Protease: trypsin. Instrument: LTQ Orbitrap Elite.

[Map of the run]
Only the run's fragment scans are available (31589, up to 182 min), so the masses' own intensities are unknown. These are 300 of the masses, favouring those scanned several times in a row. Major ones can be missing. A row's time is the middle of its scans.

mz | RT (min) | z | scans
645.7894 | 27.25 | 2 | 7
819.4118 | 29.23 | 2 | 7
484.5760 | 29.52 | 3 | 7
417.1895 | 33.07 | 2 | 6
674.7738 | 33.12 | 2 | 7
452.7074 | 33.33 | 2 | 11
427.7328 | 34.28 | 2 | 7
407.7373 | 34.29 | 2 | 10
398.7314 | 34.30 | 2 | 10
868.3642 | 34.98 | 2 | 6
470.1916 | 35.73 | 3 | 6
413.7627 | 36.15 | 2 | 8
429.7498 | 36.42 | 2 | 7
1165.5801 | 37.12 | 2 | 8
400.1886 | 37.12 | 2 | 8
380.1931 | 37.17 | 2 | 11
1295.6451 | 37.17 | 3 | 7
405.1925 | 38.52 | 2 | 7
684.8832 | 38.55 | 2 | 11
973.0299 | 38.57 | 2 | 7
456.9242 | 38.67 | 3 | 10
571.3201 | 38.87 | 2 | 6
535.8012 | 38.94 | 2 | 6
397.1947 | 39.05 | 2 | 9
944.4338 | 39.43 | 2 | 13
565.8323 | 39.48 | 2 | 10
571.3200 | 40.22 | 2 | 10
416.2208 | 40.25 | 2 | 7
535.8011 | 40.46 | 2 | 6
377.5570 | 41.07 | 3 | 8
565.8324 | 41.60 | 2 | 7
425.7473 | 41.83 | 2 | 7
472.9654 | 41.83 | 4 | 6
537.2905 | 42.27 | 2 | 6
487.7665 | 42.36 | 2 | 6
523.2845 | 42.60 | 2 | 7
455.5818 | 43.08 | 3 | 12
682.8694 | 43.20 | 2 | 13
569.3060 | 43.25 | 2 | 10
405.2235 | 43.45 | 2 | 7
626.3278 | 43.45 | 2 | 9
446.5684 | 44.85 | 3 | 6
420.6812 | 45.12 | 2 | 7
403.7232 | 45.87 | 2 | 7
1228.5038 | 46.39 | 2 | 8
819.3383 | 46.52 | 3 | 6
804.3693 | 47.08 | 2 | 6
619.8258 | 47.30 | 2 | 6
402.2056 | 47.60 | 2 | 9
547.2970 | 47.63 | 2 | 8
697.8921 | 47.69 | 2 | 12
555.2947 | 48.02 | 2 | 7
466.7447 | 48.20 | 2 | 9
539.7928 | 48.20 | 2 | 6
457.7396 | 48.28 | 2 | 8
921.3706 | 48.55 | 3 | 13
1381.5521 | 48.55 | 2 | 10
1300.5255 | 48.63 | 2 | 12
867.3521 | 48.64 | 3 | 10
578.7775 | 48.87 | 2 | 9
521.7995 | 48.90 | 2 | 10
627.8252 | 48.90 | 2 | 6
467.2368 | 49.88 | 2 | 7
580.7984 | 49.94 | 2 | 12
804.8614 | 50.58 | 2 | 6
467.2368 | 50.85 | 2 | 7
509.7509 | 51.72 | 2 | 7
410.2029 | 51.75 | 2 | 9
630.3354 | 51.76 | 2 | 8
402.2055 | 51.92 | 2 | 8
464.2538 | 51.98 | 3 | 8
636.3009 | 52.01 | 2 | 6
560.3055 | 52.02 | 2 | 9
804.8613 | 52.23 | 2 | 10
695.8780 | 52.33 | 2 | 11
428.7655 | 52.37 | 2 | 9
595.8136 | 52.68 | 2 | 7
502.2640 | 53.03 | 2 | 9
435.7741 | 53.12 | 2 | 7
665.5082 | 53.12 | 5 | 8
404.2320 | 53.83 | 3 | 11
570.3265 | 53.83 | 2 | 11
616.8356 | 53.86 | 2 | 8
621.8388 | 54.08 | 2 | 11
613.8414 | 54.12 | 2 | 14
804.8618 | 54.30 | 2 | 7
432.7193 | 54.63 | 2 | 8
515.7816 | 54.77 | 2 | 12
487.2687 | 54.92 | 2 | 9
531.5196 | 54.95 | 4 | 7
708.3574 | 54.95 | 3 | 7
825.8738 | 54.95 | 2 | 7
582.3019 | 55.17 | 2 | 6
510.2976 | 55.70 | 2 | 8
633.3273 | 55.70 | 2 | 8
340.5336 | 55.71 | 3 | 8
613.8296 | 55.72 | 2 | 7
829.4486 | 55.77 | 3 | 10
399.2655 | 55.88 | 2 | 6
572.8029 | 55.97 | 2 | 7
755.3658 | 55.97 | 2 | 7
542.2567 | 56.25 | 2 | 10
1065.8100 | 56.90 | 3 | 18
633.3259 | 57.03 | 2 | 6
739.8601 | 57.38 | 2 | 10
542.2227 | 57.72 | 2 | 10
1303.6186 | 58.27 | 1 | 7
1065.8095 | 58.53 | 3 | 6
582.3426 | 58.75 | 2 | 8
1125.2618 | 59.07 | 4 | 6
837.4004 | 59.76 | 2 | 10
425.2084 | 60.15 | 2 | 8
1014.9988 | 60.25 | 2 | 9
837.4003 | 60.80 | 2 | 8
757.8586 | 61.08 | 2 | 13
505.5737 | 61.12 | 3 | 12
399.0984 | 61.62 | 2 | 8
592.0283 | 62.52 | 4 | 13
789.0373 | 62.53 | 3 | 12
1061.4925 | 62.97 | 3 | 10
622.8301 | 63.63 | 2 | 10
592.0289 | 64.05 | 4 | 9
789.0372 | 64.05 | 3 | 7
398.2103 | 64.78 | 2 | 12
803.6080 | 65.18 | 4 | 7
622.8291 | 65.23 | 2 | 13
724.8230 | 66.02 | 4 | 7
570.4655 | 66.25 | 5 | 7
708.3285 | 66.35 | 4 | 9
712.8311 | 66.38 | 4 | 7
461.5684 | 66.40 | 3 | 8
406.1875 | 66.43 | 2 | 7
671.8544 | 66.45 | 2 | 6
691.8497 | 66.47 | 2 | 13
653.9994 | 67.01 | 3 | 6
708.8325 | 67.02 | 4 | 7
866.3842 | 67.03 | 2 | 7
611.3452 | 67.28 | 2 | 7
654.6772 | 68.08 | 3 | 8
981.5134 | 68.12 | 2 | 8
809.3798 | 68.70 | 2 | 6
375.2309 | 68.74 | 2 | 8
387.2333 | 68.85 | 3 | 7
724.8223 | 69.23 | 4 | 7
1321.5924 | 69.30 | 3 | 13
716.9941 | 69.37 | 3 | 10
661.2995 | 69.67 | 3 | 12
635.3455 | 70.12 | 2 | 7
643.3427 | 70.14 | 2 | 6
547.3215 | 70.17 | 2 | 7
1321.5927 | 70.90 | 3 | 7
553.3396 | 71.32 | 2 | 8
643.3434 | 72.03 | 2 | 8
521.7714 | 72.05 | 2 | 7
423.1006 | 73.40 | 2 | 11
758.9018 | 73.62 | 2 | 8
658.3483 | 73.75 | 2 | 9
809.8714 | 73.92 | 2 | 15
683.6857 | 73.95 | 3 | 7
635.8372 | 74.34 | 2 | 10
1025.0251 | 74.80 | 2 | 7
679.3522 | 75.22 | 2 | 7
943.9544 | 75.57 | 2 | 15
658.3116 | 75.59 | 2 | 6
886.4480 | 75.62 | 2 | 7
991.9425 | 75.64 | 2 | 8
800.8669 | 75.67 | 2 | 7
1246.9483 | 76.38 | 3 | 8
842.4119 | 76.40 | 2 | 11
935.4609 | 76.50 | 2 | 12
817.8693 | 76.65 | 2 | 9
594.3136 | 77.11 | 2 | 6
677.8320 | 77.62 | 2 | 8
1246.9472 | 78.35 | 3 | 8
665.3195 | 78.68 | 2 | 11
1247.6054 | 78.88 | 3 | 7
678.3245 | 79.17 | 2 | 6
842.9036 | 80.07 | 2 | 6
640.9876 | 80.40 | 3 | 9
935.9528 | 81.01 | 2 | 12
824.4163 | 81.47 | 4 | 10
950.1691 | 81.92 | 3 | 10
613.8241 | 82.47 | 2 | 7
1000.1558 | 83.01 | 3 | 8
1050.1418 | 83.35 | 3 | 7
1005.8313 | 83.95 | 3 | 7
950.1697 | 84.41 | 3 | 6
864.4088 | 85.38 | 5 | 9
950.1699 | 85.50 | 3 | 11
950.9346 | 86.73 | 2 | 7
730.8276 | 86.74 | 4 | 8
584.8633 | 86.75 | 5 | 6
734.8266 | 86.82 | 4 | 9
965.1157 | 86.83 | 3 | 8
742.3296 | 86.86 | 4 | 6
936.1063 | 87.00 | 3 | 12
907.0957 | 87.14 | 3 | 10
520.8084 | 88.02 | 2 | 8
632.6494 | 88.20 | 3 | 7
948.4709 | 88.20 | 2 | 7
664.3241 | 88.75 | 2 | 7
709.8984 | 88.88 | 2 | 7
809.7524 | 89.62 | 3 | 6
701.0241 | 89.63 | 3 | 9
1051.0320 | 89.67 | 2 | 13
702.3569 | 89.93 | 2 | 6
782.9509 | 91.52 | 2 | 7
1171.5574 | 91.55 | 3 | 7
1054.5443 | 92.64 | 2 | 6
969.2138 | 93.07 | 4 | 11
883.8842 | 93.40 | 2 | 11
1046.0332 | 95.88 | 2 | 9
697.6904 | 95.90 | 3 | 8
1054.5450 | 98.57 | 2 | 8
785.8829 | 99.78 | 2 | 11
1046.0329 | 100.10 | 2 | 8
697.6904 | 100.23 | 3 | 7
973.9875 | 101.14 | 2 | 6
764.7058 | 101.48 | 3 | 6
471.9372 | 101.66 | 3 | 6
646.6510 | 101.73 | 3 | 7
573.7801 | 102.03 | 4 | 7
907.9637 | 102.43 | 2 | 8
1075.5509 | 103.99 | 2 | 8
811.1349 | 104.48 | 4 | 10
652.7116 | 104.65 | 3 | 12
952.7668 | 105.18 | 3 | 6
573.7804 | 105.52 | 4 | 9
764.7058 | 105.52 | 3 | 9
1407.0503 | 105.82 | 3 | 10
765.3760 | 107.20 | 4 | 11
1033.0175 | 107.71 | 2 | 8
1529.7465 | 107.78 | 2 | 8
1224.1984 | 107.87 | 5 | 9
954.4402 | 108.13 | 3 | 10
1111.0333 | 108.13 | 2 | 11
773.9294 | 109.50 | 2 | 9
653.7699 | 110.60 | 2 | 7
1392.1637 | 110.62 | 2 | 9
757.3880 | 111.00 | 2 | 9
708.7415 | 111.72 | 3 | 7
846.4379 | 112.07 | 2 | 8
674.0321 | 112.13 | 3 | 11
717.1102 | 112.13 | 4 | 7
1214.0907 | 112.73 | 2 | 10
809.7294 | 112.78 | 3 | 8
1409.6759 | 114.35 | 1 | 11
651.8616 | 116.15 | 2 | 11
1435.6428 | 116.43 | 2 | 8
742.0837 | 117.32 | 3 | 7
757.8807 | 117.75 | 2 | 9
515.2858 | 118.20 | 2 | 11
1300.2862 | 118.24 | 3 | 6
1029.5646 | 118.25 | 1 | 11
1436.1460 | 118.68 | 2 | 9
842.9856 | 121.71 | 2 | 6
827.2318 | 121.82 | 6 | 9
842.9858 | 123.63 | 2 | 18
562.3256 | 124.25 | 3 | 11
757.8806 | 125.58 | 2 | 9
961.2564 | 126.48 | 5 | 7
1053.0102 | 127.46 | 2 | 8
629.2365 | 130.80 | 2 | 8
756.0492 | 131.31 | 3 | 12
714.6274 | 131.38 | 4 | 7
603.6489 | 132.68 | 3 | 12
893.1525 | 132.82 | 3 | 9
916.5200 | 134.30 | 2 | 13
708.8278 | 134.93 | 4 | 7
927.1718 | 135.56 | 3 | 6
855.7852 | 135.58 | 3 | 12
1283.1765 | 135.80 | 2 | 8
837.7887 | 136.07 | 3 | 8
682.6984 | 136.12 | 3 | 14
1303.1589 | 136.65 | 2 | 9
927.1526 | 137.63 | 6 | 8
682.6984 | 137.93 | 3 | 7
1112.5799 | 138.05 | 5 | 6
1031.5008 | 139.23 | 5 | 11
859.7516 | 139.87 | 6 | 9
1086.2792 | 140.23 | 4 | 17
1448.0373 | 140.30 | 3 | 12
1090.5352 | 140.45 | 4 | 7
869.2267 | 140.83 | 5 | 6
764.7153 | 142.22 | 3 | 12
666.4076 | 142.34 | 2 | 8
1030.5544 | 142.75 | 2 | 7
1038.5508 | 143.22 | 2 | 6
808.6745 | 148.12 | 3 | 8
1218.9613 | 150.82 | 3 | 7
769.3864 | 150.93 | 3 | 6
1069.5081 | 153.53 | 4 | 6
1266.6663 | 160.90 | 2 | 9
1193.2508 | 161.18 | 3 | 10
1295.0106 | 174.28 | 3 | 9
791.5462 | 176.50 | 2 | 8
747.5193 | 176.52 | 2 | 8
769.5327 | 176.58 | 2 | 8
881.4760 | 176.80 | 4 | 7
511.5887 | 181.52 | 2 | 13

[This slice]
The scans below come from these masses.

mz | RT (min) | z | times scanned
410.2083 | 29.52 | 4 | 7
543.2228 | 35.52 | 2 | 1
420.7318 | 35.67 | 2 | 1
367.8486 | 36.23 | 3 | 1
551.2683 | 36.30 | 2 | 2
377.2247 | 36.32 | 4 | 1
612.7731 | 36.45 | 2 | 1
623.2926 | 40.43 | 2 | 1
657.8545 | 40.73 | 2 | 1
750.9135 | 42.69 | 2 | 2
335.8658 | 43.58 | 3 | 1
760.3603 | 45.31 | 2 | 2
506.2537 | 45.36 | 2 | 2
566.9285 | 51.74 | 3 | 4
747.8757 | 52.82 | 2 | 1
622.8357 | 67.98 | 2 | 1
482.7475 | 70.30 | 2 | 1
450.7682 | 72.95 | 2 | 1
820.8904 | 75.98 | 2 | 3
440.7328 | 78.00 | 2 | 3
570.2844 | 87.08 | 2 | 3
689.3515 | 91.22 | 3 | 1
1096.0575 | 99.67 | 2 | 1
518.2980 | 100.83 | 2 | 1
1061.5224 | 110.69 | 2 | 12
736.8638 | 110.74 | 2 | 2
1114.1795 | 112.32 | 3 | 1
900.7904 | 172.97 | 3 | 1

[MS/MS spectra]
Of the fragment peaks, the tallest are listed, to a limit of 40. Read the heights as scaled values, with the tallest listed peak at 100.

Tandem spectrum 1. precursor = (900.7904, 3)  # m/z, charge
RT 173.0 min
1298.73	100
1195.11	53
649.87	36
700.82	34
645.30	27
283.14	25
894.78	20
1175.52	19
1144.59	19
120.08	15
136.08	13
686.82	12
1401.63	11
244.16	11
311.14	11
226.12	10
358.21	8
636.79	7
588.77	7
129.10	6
Interpreted peaks: nothing assigned
Proposed peptides: no peptide assigned

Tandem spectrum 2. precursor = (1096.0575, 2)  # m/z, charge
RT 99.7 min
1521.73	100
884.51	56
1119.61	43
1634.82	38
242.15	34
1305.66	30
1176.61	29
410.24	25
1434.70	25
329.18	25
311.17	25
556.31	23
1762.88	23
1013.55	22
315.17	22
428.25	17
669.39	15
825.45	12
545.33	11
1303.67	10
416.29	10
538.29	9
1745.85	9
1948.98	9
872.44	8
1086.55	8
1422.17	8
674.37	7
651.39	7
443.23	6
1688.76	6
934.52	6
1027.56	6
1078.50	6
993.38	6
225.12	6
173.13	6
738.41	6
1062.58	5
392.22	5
Interpreted peaks:
225.12,b(2)-NH3
242.15,b(2)
315.17,QSV internal
329.18,b(3)
410.24,b(4)-H2O
416.29,y(4)
428.25,b(4)
443.23,QSVQ internal
538.29,b(5)-H2O
545.33,y(5)
556.31,b(5)
651.39,b(6)-H2O
669.39,b(6)
674.37,y(6)
738.41,b(7)-H2O
884.51,y(8)
1013.55,y(9)
1176.61,y(10)
1305.66,y(11)
1434.70,y(12)
1521.73,y(13)
1634.82,y(14)
1745.85,y(15)-NH3
1762.88,y(15)
1948.98,y(17)
Proposed peptides:
1. IQSVQISEEYEPLEEGLVK at M+1 (very likely, 90%)

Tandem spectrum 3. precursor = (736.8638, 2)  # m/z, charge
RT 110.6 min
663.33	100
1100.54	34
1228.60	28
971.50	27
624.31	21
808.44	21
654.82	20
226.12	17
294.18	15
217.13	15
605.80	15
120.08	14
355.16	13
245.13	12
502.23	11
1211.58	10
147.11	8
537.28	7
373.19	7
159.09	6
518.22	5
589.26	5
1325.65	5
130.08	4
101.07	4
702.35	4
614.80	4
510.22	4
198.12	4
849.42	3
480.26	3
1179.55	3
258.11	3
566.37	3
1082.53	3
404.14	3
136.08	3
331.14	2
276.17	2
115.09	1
Interpreted peaks:
101.07,Imm-Q
120.08,Imm-F
136.08,Imm-Y
147.11,y(1)
159.09,Imm-W
198.12,PQ-CO internal
217.13,a(2)
226.12,PQ internal
245.13,b(2)
258.11,QE internal
276.17,y(2)-H2O
294.18,y(2)
331.14,SGW internal
355.16,PQE internal
373.19,b(3)
480.26,y(3)
502.23,b(4)
518.22,PQEY internal
537.28,y(4)
589.26,PQEYA internal
605.80,y(10)-H2O++
614.80,y(10)++
624.31,y(5)
654.82,y(11)-NH3++
663.33,y(11)++
702.35,PQEYAI internal
808.44,y(7)
849.42,b(7)
971.50,y(8)
1082.53,y(9)-H2O
1100.54,y(9)
1179.55,b(10)
1211.58,y(10)-NH3
1228.60,y(10)
1325.65,y(11)
Proposed peptides:
1. FPQEYAISGWFK (near certain, 99%)

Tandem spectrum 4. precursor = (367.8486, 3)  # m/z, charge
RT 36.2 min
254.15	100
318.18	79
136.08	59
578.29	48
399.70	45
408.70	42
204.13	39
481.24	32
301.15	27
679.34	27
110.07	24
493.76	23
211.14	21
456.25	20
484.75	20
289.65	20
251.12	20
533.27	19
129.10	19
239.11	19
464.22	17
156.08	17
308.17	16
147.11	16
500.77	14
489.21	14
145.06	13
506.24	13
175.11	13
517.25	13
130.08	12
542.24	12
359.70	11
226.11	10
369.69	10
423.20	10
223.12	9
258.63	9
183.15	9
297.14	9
Interpreted peaks:
110.07,Imm-H
129.10,y(1)-H2O
136.08,Imm-Y
145.06,a(2)
147.11,y(1)
204.13,y(2)
239.11,HT internal
289.65,y(5)++
301.15,y(3)-NH3
308.17,GIH internal
318.18,y(3)
399.70,y(7)-H2O++
408.70,y(7)++
423.20,b(4)
456.25,y(8)-H2O++
481.24,y(4)
484.75,y(9)-H2O++
493.76,y(9)++
506.24,b(5)-H2O
578.29,y(5)
679.34,y(6)
Proposed peptides:
1. DGIHTPYNGK (near certain, 99%)

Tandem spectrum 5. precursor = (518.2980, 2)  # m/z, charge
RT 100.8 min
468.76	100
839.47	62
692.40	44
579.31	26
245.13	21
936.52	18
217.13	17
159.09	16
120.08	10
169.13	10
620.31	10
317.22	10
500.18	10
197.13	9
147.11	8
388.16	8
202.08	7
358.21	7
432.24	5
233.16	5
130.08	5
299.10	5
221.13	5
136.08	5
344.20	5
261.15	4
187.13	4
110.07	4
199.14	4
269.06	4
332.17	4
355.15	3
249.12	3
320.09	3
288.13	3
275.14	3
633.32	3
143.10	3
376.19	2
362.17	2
Interpreted peaks:
120.08,Imm-F
147.11,y(1)
169.13,a(2)
197.13,b(2)
317.22,y(3)
344.20,b(3)
358.21,PFI internal
362.17,FDV internal
376.19,IFD internal
432.24,y(4)
468.76,y(8)++
579.31,y(5)
620.31,PFIFD internal
692.40,y(6)
839.47,y(7)
936.52,y(8)
Proposed peptides:
1. VPFIFDVAK (near certain, 99%)

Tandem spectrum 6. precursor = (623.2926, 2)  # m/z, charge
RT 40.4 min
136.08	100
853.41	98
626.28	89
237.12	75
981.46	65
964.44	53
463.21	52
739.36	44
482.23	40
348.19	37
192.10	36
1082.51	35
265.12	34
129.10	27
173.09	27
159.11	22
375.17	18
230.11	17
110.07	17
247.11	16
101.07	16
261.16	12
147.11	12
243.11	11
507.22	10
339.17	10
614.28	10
Interpreted peaks:
101.07,Imm-Q
129.10,y(1)-H2O
136.08,Imm-Y
147.11,y(1)
230.11,TQ internal
237.12,a(2)
243.11,QN internal
247.11,b(2)-H2O
261.16,y(2)
265.12,b(2)
348.19,y(3)
375.17,b(3)-H2O
463.21,y(4)
482.23,y(8)-H2O++
507.22,b(4)
614.28,precursor-H2O++
626.28,y(5)
739.36,y(6)
853.41,y(7)
964.44,y(8)-NH3
981.46,y(8)
1082.51,y(9)
Proposed peptides:
1. YTQNLYDSNK (near certain, 99%)

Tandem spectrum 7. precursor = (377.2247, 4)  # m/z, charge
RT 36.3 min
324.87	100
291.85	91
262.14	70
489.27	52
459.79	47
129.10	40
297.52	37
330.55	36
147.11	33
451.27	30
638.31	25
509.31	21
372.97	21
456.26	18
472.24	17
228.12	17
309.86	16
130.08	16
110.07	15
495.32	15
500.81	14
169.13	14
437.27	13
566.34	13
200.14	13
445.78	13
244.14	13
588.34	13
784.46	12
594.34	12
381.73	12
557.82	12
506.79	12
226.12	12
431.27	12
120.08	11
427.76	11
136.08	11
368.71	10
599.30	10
Interpreted peaks:
110.07,Imm-H
129.10,y(1)-H2O
147.11,y(1)
226.12,b(2)-NH3
262.14,y(2)
372.97,precursor-NH3++++
451.27,b(8)-NH3++
459.79,b(8)++
472.24,y(4)-NH3
489.27,y(4)
500.81,b(9)-NH3++
509.31,b(9)++
557.82,b(10)-NH3++
566.34,b(10)++
588.34,y(5)
594.34,b(5)
784.46,y(7)
Proposed peptides:
1. KNTLHKPVVNIDK (near certain, 99%)

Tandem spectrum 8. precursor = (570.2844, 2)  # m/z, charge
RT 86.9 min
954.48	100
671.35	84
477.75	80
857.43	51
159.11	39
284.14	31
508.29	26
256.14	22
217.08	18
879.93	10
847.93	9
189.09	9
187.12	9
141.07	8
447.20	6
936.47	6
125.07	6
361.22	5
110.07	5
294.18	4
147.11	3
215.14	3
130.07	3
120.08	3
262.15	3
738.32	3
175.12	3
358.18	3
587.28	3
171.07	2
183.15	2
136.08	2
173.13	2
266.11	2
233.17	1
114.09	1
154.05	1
Interpreted peaks:
120.08,Imm-F
136.08,Imm-Y
175.12,y(1)
256.14,PW-CO internal
262.15,y(2)
266.11,b(3)-NH3
284.14,PW internal
361.22,y(3)
447.20,PWY internal
477.75,y(7)++
508.29,y(4)
671.35,y(5)
857.43,y(6)
936.47,y(7)-H2O
954.48,y(7)
Proposed peptides:
1. NAPWYFVSR (near certain, 99%)

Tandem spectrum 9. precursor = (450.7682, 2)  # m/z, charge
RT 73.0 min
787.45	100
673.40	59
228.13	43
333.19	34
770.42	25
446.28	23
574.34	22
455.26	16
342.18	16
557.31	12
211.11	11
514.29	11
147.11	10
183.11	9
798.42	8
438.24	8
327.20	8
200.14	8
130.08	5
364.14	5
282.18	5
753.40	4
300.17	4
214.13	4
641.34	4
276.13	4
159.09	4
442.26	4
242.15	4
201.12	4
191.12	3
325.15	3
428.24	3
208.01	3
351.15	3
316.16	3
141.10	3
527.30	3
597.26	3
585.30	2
Interpreted peaks:
130.08,y(1)-NH3
147.11,y(1)
159.09,Imm-W
200.14,a(2)
211.11,b(2)-NH3
228.13,b(2)
242.15,QL internal
300.17,LW internal
316.16,y(2)-NH3
327.20,b(3)
333.19,y(2)
438.24,b(4)-NH3
442.26,precursor-NH3++
446.28,y(3)
455.26,b(4)
527.30,VQLW internal
557.31,y(4)-NH3
574.34,y(4)
673.40,y(5)
770.42,y(6)-NH3
787.45,y(6)
Proposed peptides:
1. INVQLWK (near certain, 99%)

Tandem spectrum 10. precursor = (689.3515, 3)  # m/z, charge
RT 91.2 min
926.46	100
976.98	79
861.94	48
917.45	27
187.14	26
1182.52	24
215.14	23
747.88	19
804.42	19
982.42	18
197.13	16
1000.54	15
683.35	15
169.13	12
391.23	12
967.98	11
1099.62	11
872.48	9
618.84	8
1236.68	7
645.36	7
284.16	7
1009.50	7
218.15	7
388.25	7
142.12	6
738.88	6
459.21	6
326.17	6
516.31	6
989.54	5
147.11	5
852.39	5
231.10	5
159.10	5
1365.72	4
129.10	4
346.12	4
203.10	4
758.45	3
Interpreted peaks:
129.10,y(1)-H2O
147.11,y(1)
187.14,a(2)
197.13,b(2)-H2O
203.10,TE-CO internal
215.14,b(2)
218.15,y(2)
231.10,TE internal
326.17,b(3)-H2O
346.12,TED internal
459.21,b(4)
516.31,y(5)
618.84,y(11)++
645.36,y(6)
738.88,y(13)-H2O++
747.88,y(13)++
758.45,y(7)
804.42,y(14)++
861.94,y(15)++
872.48,y(8)
917.45,y(16)-H2O++
926.46,y(16)++
967.98,y(17)-H2O++
976.98,y(17)++
1000.54,y(9)
1099.62,y(10)
1236.68,y(11)
1365.72,y(12)
Proposed peptides:
1. LTEDIEEHVQNLEQGLAK (near certain, 99%)

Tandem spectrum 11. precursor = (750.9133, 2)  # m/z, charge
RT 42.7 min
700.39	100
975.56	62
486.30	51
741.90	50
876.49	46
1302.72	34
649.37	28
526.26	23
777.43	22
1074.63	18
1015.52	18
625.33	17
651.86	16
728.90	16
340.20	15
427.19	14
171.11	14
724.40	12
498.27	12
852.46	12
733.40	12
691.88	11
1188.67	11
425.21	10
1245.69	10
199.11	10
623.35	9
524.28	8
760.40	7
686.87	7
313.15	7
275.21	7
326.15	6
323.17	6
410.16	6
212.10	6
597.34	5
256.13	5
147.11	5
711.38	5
Interpreted peaks:
147.11,y(1)
171.11,a(2)
199.11,b(2)
212.10,PN internal
256.13,b(3)
275.21,y(2)
313.15,b(4)
326.15,PGGN internal
340.20,PNK internal
410.16,b(5)-NH3
425.21,PGGNV internal
427.19,b(5)
486.30,y(4)
498.27,a(6)
524.28,PGGNVV internal
526.26,b(6)
597.34,a(7)
623.35,y(11)++
625.33,b(7)
649.37,y(5)
651.86,y(12)++
691.88,y(13)-NH3++
700.39,y(13)++
724.40,b(8)
741.90,precursor-H2O++
760.40,y(6)-NH3
777.43,y(6)
852.46,b(9)
876.49,y(7)
975.56,y(8)
1015.52,b(10)
1074.63,y(9)
1188.67,y(10)
1245.69,y(11)
1302.72,y(12)
Proposed peptides:
1. TPGGNVVVQYPNKK (near certain, 99%)

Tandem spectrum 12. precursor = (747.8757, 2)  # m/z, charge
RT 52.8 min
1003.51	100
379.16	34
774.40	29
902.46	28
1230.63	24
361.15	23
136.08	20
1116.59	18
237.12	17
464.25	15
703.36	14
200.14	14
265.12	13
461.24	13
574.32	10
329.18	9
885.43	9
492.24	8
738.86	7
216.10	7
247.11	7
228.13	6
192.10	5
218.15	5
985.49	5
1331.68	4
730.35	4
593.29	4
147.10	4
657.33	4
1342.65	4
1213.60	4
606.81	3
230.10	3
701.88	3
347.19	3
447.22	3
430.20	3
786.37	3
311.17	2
Interpreted peaks:
136.08,Imm-Y
200.14,y(2)-H2O
216.10,TN internal
218.15,y(2)
228.13,NI internal
237.12,a(2)
247.11,b(2)-H2O
265.12,b(2)
329.18,y(3)-H2O
347.19,y(3)
361.15,b(3)-H2O
379.16,b(3)
461.24,y(4)
464.25,a(4)
492.24,b(4)
574.32,y(5)
593.29,b(5)
606.81,y(11)-H2O++
703.36,y(6)
738.86,precursor-H2O++
774.40,y(7)
885.43,y(8)-NH3
902.46,y(8)
985.49,y(9)-H2O
1003.51,y(9)
1116.59,y(10)
1213.60,y(11)-NH3
1230.63,y(11)
1331.68,y(12)
Proposed peptides:
1. YTNITQAEINEAK (near certain, 99%)

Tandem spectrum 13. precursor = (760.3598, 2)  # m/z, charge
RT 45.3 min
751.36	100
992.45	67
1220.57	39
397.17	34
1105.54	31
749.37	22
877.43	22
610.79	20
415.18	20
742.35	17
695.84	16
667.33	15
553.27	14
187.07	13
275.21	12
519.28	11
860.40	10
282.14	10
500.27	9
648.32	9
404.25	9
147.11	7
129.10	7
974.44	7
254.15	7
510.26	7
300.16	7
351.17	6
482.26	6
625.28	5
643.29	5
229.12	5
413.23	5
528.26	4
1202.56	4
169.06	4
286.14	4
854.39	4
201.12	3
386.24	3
Interpreted peaks:
129.10,y(1)-H2O
147.11,y(1)
169.06,b(2)-H2O
187.07,b(2)
201.12,LD-CO internal
229.12,LD internal
275.21,y(2)
282.14,b(3)-H2O
286.14,GLD internal
300.16,b(3)
386.24,y(3)-H2O
397.17,b(4)-H2O
404.25,y(3)
415.18,b(4)
510.26,b(5)-H2O
519.28,y(4)
528.26,b(5)
553.27,y(9)++
610.79,y(10)++
625.28,b(6)-H2O
643.29,b(6)
648.32,y(5)
667.33,y(11)++
695.84,y(12)++
749.37,y(6)
751.36,precursor-H2O++
854.39,b(8)-H2O
860.40,y(7)-NH3
877.43,y(7)
974.44,y(8)-H2O
992.45,y(8)
1105.54,y(9)
1202.56,y(10)-H2O
1220.57,y(10)
Proposed peptides:
1. EGLDLDQTEDEKK (near certain, 99%)

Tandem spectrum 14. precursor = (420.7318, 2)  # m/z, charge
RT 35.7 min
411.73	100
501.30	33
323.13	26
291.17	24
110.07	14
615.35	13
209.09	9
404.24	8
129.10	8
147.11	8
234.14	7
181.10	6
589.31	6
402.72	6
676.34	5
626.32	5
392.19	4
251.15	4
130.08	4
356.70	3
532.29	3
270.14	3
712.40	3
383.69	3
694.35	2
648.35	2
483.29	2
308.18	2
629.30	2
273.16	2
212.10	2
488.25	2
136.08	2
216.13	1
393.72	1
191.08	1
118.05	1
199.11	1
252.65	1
Interpreted peaks:
129.10,y(1)-H2O
147.11,y(1)
209.09,b(2)-NH3
212.10,PN internal
216.13,y(2)-H2O
234.14,y(2)
251.15,y(5)++
273.16,y(3)-H2O
291.17,y(3)
308.18,y(6)++
323.13,b(3)-NH3
356.70,y(7)++
411.73,precursor-H2O++
483.29,y(5)-H2O
501.30,y(5)
532.29,b(5)-H2O
589.31,b(6)-H2O
615.35,y(6)
676.34,b(7)-H2O
694.35,b(7)
712.40,y(7)
Proposed peptides:
1. QPNPLGSK (very likely, 90%)

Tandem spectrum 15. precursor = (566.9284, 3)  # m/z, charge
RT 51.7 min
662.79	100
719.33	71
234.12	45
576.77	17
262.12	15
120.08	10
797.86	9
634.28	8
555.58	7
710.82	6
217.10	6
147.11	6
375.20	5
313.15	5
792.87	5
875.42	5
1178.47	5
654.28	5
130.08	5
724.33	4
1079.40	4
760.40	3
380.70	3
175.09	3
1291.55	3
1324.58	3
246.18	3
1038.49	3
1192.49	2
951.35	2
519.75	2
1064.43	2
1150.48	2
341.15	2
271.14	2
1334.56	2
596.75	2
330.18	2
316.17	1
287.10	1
Interpreted peaks: nothing assigned
Proposed peptides: no reliable match

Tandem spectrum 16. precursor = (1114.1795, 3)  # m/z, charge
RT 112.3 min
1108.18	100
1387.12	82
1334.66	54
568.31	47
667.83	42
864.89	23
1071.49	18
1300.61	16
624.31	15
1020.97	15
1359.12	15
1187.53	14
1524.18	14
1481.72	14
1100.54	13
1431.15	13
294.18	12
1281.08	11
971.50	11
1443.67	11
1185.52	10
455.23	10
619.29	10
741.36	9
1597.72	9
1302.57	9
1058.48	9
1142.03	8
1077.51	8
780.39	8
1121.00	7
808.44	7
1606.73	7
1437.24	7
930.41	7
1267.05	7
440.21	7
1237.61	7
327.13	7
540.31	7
Interpreted peaks:
294.18,y(2)
327.13,PND internal
440.21,PNDI internal
455.23,b(4)
540.31,a(5)
568.31,b(5)
624.31,y(5)
667.83,y(11)++
741.36,y(12)++
780.39,b(7)
808.44,y(7)
864.89,b(16)++
930.41,b(17)++
971.50,y(8)
1020.97,y(18)++
1058.48,b(9)
1071.49,y(28)+++
1077.51,y(19)++
1100.54,y(9)
1108.18,precursor-H2O+++
1121.00,b(20)++
1142.03,y(20)++
1185.52,b(21)++
1187.53,b(10)
1237.61,y(10)
1267.05,b(22)++
1281.08,y(22)++
1300.61,b(11)
1302.57,b(23)++
1334.66,y(11)
1359.12,b(24)++
1387.12,y(24)++
1431.15,b(26)++
1443.67,y(25)++
1481.72,y(12)
1524.18,b(27)++
1597.72,b(28)++
1606.73,y(28)++
Proposed peptides:
1. KPNDIPDYDEIGGGQEMFPHEYAISGWFK (toss-up, 50%)
2. KPNDLPDYDEIGGGQEMFPHEYAISGWFK (toss-up, 50%)
The I/L forms fit the peaks equally well.

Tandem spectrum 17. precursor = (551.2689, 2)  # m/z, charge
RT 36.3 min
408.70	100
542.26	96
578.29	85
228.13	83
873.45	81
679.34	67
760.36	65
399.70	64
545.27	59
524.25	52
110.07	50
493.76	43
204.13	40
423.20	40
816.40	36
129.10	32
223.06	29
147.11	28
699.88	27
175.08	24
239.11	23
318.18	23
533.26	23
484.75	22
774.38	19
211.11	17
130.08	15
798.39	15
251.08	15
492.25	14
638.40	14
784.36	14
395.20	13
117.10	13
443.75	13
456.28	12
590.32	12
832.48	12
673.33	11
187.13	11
Same neutral mass as scan 4, in a different charge state and at about the same time. Recurring here: that scan's b(4), y(1), y(2), y(3), y(5), y(6), y(7)++ and y(9)++.
Interpreted peaks:
110.07,Imm-H
129.10,y(1)-H2O
147.11,y(1)
204.13,y(2)
239.11,HT internal
318.18,y(3)
395.20,a(4)
399.70,y(7)-H2O++
408.70,y(7)++
423.20,b(4)
484.75,y(9)-H2O++
493.76,y(9)++
524.25,b(5)
542.26,precursor-H2O++
578.29,y(5)
679.34,y(6)
784.36,b(7)
798.39,y(7)-H2O
816.40,y(7)
Proposed peptides:
1. DGIHTPYNGK (near certain, 99%)

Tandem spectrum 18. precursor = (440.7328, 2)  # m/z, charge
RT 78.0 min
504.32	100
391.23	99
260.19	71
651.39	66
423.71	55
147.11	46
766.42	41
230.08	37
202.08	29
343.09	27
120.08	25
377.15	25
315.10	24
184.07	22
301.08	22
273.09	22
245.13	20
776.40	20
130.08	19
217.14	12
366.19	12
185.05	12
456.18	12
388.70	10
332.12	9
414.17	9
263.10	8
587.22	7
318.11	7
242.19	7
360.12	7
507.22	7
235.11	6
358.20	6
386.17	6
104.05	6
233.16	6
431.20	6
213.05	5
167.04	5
Interpreted peaks:
104.05,Imm-M
120.08,Imm-F
130.08,y(1)-NH3
147.11,y(1)
202.08,a(2)
213.05,b(2)-NH3
230.08,b(2)
235.11,DF-CO internal
242.19,y(2)-H2O
260.19,y(2)
263.10,DF internal
360.12,b(3)-NH3
391.23,y(3)
504.32,y(4)
651.39,y(5)
766.42,y(6)
Proposed peptides:
1. NDFLMLK (near certain, 99%)

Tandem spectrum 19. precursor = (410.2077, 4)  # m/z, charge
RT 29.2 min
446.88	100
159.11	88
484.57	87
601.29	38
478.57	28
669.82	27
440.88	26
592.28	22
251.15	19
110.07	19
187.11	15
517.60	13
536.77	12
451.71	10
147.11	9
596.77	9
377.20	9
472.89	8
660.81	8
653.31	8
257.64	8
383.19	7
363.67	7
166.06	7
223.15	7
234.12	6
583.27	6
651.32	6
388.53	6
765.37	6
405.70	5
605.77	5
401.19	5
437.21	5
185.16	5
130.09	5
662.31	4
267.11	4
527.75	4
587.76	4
Interpreted peaks:
110.07,Imm-H
130.09,y(1)-NH3
147.11,y(1)
159.11,a(2)
187.11,b(2)
223.15,LH-CO internal
251.15,LH internal
257.64,y(4)++
267.11,HE internal
377.20,y(3)
383.19,y(6)++
401.19,y(10)+++
405.70,precursor-H2O++++
446.88,y(11)+++
451.71,y(7)++
484.57,y(12)+++
517.60,y(13)+++
536.77,y(9)++
592.28,y(10)-H2O++
601.29,y(10)++
651.32,y(5)
660.81,y(11)-H2O++
669.82,y(11)++
765.37,y(6)
Proposed peptides:
1. SVLHEGLHNHHTEK (near certain, 99%)

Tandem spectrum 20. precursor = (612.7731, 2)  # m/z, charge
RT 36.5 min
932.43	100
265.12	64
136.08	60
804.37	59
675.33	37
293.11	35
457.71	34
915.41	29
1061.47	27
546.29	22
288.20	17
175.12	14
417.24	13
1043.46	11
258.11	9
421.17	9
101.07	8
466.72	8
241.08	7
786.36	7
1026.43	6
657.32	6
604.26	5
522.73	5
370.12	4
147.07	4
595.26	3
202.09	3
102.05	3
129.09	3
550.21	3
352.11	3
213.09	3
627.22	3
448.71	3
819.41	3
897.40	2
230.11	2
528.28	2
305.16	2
Interpreted peaks:
101.07,Imm-Q
136.08,Imm-Y
175.12,y(1)
230.11,EQ-CO internal
258.11,EQ internal
265.12,a(2)
288.20,y(2)
293.11,b(2)
417.24,y(3)
421.17,b(3)
457.71,y(7)-H2O++
466.72,y(7)++
522.73,y(8)-NH3++
528.28,y(4)-H2O
546.29,y(4)
550.21,b(4)
604.26,precursor-NH3++
657.32,y(5)-H2O
675.33,y(5)
786.36,y(6)-H2O
804.37,y(6)
915.41,y(7)-NH3
932.43,y(7)
1043.46,y(8)-H2O
1061.47,y(8)
Proposed peptides:
1. YEQEEEEIR (near certain, 99%)

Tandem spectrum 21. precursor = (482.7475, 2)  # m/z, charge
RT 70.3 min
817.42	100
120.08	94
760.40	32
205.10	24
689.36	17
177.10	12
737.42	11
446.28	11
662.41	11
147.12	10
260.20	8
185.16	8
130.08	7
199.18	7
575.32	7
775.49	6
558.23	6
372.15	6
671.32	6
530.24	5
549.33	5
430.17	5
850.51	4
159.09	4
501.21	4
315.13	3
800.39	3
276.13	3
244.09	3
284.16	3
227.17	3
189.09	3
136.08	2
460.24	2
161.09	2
Interpreted peaks:
120.08,Imm-F
147.12,y(1)
159.09,Imm-W
177.10,a(2)
205.10,b(2)
244.09,NE internal
260.20,y(2)
276.13,b(3)
315.13,ANE internal
372.15,GANE internal
430.17,NEW internal
446.28,y(3)
501.21,b(5)-H2O
575.32,y(4)
689.36,y(5)
760.40,y(6)
800.39,y(7)-NH3
817.42,y(7)
Proposed peptides:
1. FGANEWLK (near certain, 99%)

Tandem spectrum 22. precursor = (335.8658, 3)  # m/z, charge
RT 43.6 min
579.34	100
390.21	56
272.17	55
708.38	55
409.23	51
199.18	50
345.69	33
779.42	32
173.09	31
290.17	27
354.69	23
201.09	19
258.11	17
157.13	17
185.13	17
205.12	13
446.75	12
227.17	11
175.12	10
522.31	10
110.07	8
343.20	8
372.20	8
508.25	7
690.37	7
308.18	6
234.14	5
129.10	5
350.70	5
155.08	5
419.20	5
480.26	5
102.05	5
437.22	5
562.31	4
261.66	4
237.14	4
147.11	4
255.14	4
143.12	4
Interpreted peaks:
102.05,Imm-E
110.07,Imm-H
157.13,LA-CO internal
173.09,AE-CO internal
175.12,y(1)
185.13,LA internal
199.18,a(2)
201.09,AE internal
205.12,y(3)++
227.17,b(2)
255.14,y(2)-NH3
258.11,AEG internal
261.66,y(4)++
272.17,y(2)
290.17,y(5)++
345.69,y(6)-H2O++
354.69,y(6)++
390.21,y(7)++
409.23,y(3)
437.22,EGIH internal
446.75,y(8)++
522.31,y(4)
562.31,y(5)-NH3
579.34,y(5)
690.37,y(6)-H2O
708.38,y(6)
779.42,y(7)
Proposed peptides:
1. LLAEGIHPR (near certain, 99%)

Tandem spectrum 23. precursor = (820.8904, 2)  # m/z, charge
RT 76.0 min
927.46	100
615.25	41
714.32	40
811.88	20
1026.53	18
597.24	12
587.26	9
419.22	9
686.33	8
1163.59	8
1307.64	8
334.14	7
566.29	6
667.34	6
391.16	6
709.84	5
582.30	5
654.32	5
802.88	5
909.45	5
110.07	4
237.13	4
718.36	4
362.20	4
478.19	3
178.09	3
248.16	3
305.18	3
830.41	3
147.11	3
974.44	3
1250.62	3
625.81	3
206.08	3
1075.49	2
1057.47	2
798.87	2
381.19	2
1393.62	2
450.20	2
Interpreted peaks: nothing assigned
Proposed peptides: not identified

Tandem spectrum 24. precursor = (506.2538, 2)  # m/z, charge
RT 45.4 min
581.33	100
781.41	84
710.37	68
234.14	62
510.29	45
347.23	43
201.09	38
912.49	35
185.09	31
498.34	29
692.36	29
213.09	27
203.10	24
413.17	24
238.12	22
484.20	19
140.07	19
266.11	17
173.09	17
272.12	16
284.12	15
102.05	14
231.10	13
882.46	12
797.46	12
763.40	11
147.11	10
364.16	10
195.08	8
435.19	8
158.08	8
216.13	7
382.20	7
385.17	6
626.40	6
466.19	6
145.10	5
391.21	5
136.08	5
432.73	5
Interpreted peaks:
102.05,a(1)
136.08,Imm-Y
145.10,TA-CO internal
147.11,y(1)
173.09,TA internal
201.09,AE internal
203.10,a(2)
213.09,b(2)-H2O
216.13,y(2)-H2O
231.10,b(2)
234.14,y(2)
284.12,b(3)-H2O
347.23,y(3)
382.20,y(7)-H2O++
391.21,y(7)++
413.17,b(4)-H2O
432.73,y(8)-H2O++
435.19,AEAY internal
484.20,b(5)-H2O
510.29,y(4)
581.33,y(5)
692.36,y(6)-H2O
710.37,y(6)
763.40,y(7)-H2O
781.41,y(7)
882.46,y(8)
Proposed peptides:
1. ETAEAYLSK (near certain, 99%)
Another precursor seems to contribute: VDGNQPLIR (2+, m/z 506.28): b(3) 272.12, y(4) 498.34, y(5) 626.40, y(7) 797.46, y(8) 912.49

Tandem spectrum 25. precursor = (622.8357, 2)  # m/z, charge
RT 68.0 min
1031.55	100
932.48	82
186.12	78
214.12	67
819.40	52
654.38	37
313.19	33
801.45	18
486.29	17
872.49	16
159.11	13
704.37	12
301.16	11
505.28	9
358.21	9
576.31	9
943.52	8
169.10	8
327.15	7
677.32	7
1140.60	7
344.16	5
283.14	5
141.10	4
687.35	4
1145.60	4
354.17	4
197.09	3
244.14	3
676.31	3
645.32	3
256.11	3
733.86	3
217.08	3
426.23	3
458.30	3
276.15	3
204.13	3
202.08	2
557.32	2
Interpreted peaks:
186.12,a(2)
197.09,b(2)-NH3
214.12,b(2)
313.19,b(3)
358.21,y(4)
505.28,y(5)
576.31,y(6)
687.35,y(7)-NH3
704.37,y(7)
819.40,y(8)
932.48,y(9)
1031.55,y(10)
Proposed peptides:
1. NVVIDQAFGGPK (near certain, 99%)

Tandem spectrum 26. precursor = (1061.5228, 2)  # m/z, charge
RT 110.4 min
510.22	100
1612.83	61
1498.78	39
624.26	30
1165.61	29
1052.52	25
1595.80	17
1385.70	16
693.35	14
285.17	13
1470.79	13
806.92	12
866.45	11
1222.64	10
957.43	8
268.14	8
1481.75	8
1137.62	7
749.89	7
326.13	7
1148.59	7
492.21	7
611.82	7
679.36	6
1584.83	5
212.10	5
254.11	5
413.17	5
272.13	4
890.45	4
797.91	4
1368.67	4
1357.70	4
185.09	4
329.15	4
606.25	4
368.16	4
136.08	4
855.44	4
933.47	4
Interpreted peaks:
136.08,Imm-Y
185.09,PS internal
212.10,NP internal
268.14,b(2)-NH3
285.17,b(2)
326.13,y(3)
329.15,PSSG internal
413.17,y(4)
492.21,y(5)-H2O
510.22,y(5)
606.25,y(6)-H2O
611.82,b(11)++
624.26,y(6)
693.35,b(12)++
749.89,b(13)++
797.91,b(14)-H2O++
806.92,b(14)++
855.44,b(15)++
866.45,b(8)
890.45,b(16)-NH3++
933.47,b(17)-H2O++
957.43,y(9)
1052.52,b(9)
1137.62,a(10)
1148.59,b(10)-NH3
1165.61,b(10)
1222.64,b(11)
1357.70,a(12)
1368.67,b(12)-NH3
1385.70,b(12)
1470.79,a(13)
1481.75,b(13)-NH3
1498.78,b(13)
1584.83,a(14)
1595.80,b(14)-NH3
1612.83,b(14)
Proposed peptides:
1. QRPGQGLEWIGYINPSSGY (near certain, 99%)

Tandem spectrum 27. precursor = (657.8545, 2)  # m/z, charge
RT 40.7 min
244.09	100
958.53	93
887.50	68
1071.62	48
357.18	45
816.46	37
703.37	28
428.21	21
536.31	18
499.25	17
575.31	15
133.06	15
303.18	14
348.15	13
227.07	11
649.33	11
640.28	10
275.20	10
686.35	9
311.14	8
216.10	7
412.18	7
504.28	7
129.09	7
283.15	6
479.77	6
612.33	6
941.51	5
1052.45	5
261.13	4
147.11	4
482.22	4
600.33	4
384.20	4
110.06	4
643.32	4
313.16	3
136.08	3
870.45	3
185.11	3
Interpreted peaks:
147.11,y(1)
216.10,a(2)
227.07,b(2)-NH3
244.09,b(2)
357.18,b(3)
428.21,b(4)
479.77,y(9)++
482.22,b(5)-NH3
499.25,b(5)
504.28,y(4)
536.31,y(10)++
575.31,y(5)
686.35,y(6)-NH3
703.37,y(6)
816.46,y(7)
887.50,y(8)
941.51,y(9)-NH3
958.53,y(9)
1071.62,y(10)
Proposed peptides:
1. DQLAAIQANDKK (near certain, 99%)

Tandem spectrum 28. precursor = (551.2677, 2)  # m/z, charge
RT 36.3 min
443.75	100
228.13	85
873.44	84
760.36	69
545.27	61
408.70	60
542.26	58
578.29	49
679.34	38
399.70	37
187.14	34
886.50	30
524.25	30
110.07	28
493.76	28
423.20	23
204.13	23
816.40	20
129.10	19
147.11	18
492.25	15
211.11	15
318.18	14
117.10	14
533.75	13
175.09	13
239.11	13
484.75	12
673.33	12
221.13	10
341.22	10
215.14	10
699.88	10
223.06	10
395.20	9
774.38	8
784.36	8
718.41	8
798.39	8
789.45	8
The same precursor as scan 17 and at about the same time. The peaks in common include scan 17's y(1), y(2), y(3), y(5), y(6), y(7), y(7)++ and y(9)++.
Interpreted peaks:
110.07,Imm-H
129.10,y(1)-H2O
147.11,y(1)
204.13,y(2)
239.11,HT internal
318.18,y(3)
395.20,a(4)
399.70,y(7)-H2O++
408.70,y(7)++
423.20,b(4)
484.75,y(9)-H2O++
493.76,y(9)++
524.25,b(5)
542.26,precursor-H2O++
578.29,y(5)
679.34,y(6)
784.36,b(7)
798.39,y(7)-H2O
816.40,y(7)
Proposed peptides:
1. DGIHTPYNGK (near certain, 99%)

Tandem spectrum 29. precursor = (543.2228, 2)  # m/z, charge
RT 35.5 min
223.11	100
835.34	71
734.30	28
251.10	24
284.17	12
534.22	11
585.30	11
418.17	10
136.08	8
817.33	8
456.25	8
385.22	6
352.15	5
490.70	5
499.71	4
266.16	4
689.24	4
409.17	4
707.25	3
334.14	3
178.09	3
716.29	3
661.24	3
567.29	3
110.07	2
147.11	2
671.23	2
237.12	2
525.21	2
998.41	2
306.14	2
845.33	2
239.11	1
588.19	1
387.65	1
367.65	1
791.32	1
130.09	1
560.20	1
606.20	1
Interpreted peaks:
130.09,y(1)-NH3
136.08,Imm-Y
147.11,y(1)
223.11,a(2)
334.14,b(3)-H2O
352.15,b(3)
367.65,y(6)++
409.17,y(7)-H2O++
418.17,y(7)++
490.70,y(8)-H2O++
499.71,y(8)++
534.22,precursor-H2O++
716.29,y(6)-H2O
734.30,y(6)
817.33,y(7)-H2O
835.34,y(7)
998.41,y(8)
Proposed peptides:
1. SYTNDDDQK (likely, 65%)

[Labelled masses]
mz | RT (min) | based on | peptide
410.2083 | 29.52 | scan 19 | SVLHEGLHNHHTEK
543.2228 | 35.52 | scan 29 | SYTNDDDQK (uncertain)
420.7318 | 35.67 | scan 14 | QPNPLGSK
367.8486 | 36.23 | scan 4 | DGIHTPYNGK
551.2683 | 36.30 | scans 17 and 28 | DGIHTPYNGK
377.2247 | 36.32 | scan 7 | KNTLHKPVVNIDK
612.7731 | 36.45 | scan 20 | YEQEEEEIR
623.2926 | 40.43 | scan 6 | YTQNLYDSNK
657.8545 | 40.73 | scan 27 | DQLAAIQANDKK
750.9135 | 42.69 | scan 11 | TPGGNVVVQYPNKK
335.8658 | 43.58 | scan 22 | LLAEGIHPR
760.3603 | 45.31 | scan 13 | EGLDLDQTEDEKK
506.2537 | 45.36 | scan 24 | ETAEAYLSK
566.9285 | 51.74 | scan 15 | unlabelled
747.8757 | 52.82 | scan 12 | YTNITQAEINEAK
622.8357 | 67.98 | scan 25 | NVVIDQAFGGPK
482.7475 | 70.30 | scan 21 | FGANEWLK
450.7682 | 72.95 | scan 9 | INVQLWK
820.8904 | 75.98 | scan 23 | unlabelled
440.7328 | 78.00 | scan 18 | NDFLMLK
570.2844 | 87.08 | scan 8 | NAPWYFVSR
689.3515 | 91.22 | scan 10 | LTEDIEEHVQNLEQGLAK
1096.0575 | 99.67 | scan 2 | IQSVQISEEYEPLEEGLVK at M+1
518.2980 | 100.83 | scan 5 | VPFIFDVAK
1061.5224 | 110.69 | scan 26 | QRPGQGLEWIGYINPSSGY
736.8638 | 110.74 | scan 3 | FPQEYAISGWFK
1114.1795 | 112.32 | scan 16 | KPNDIPDYDEIGGGQEMFPHEYAISGWFK (I or L uncertain)
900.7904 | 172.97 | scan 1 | unlabelled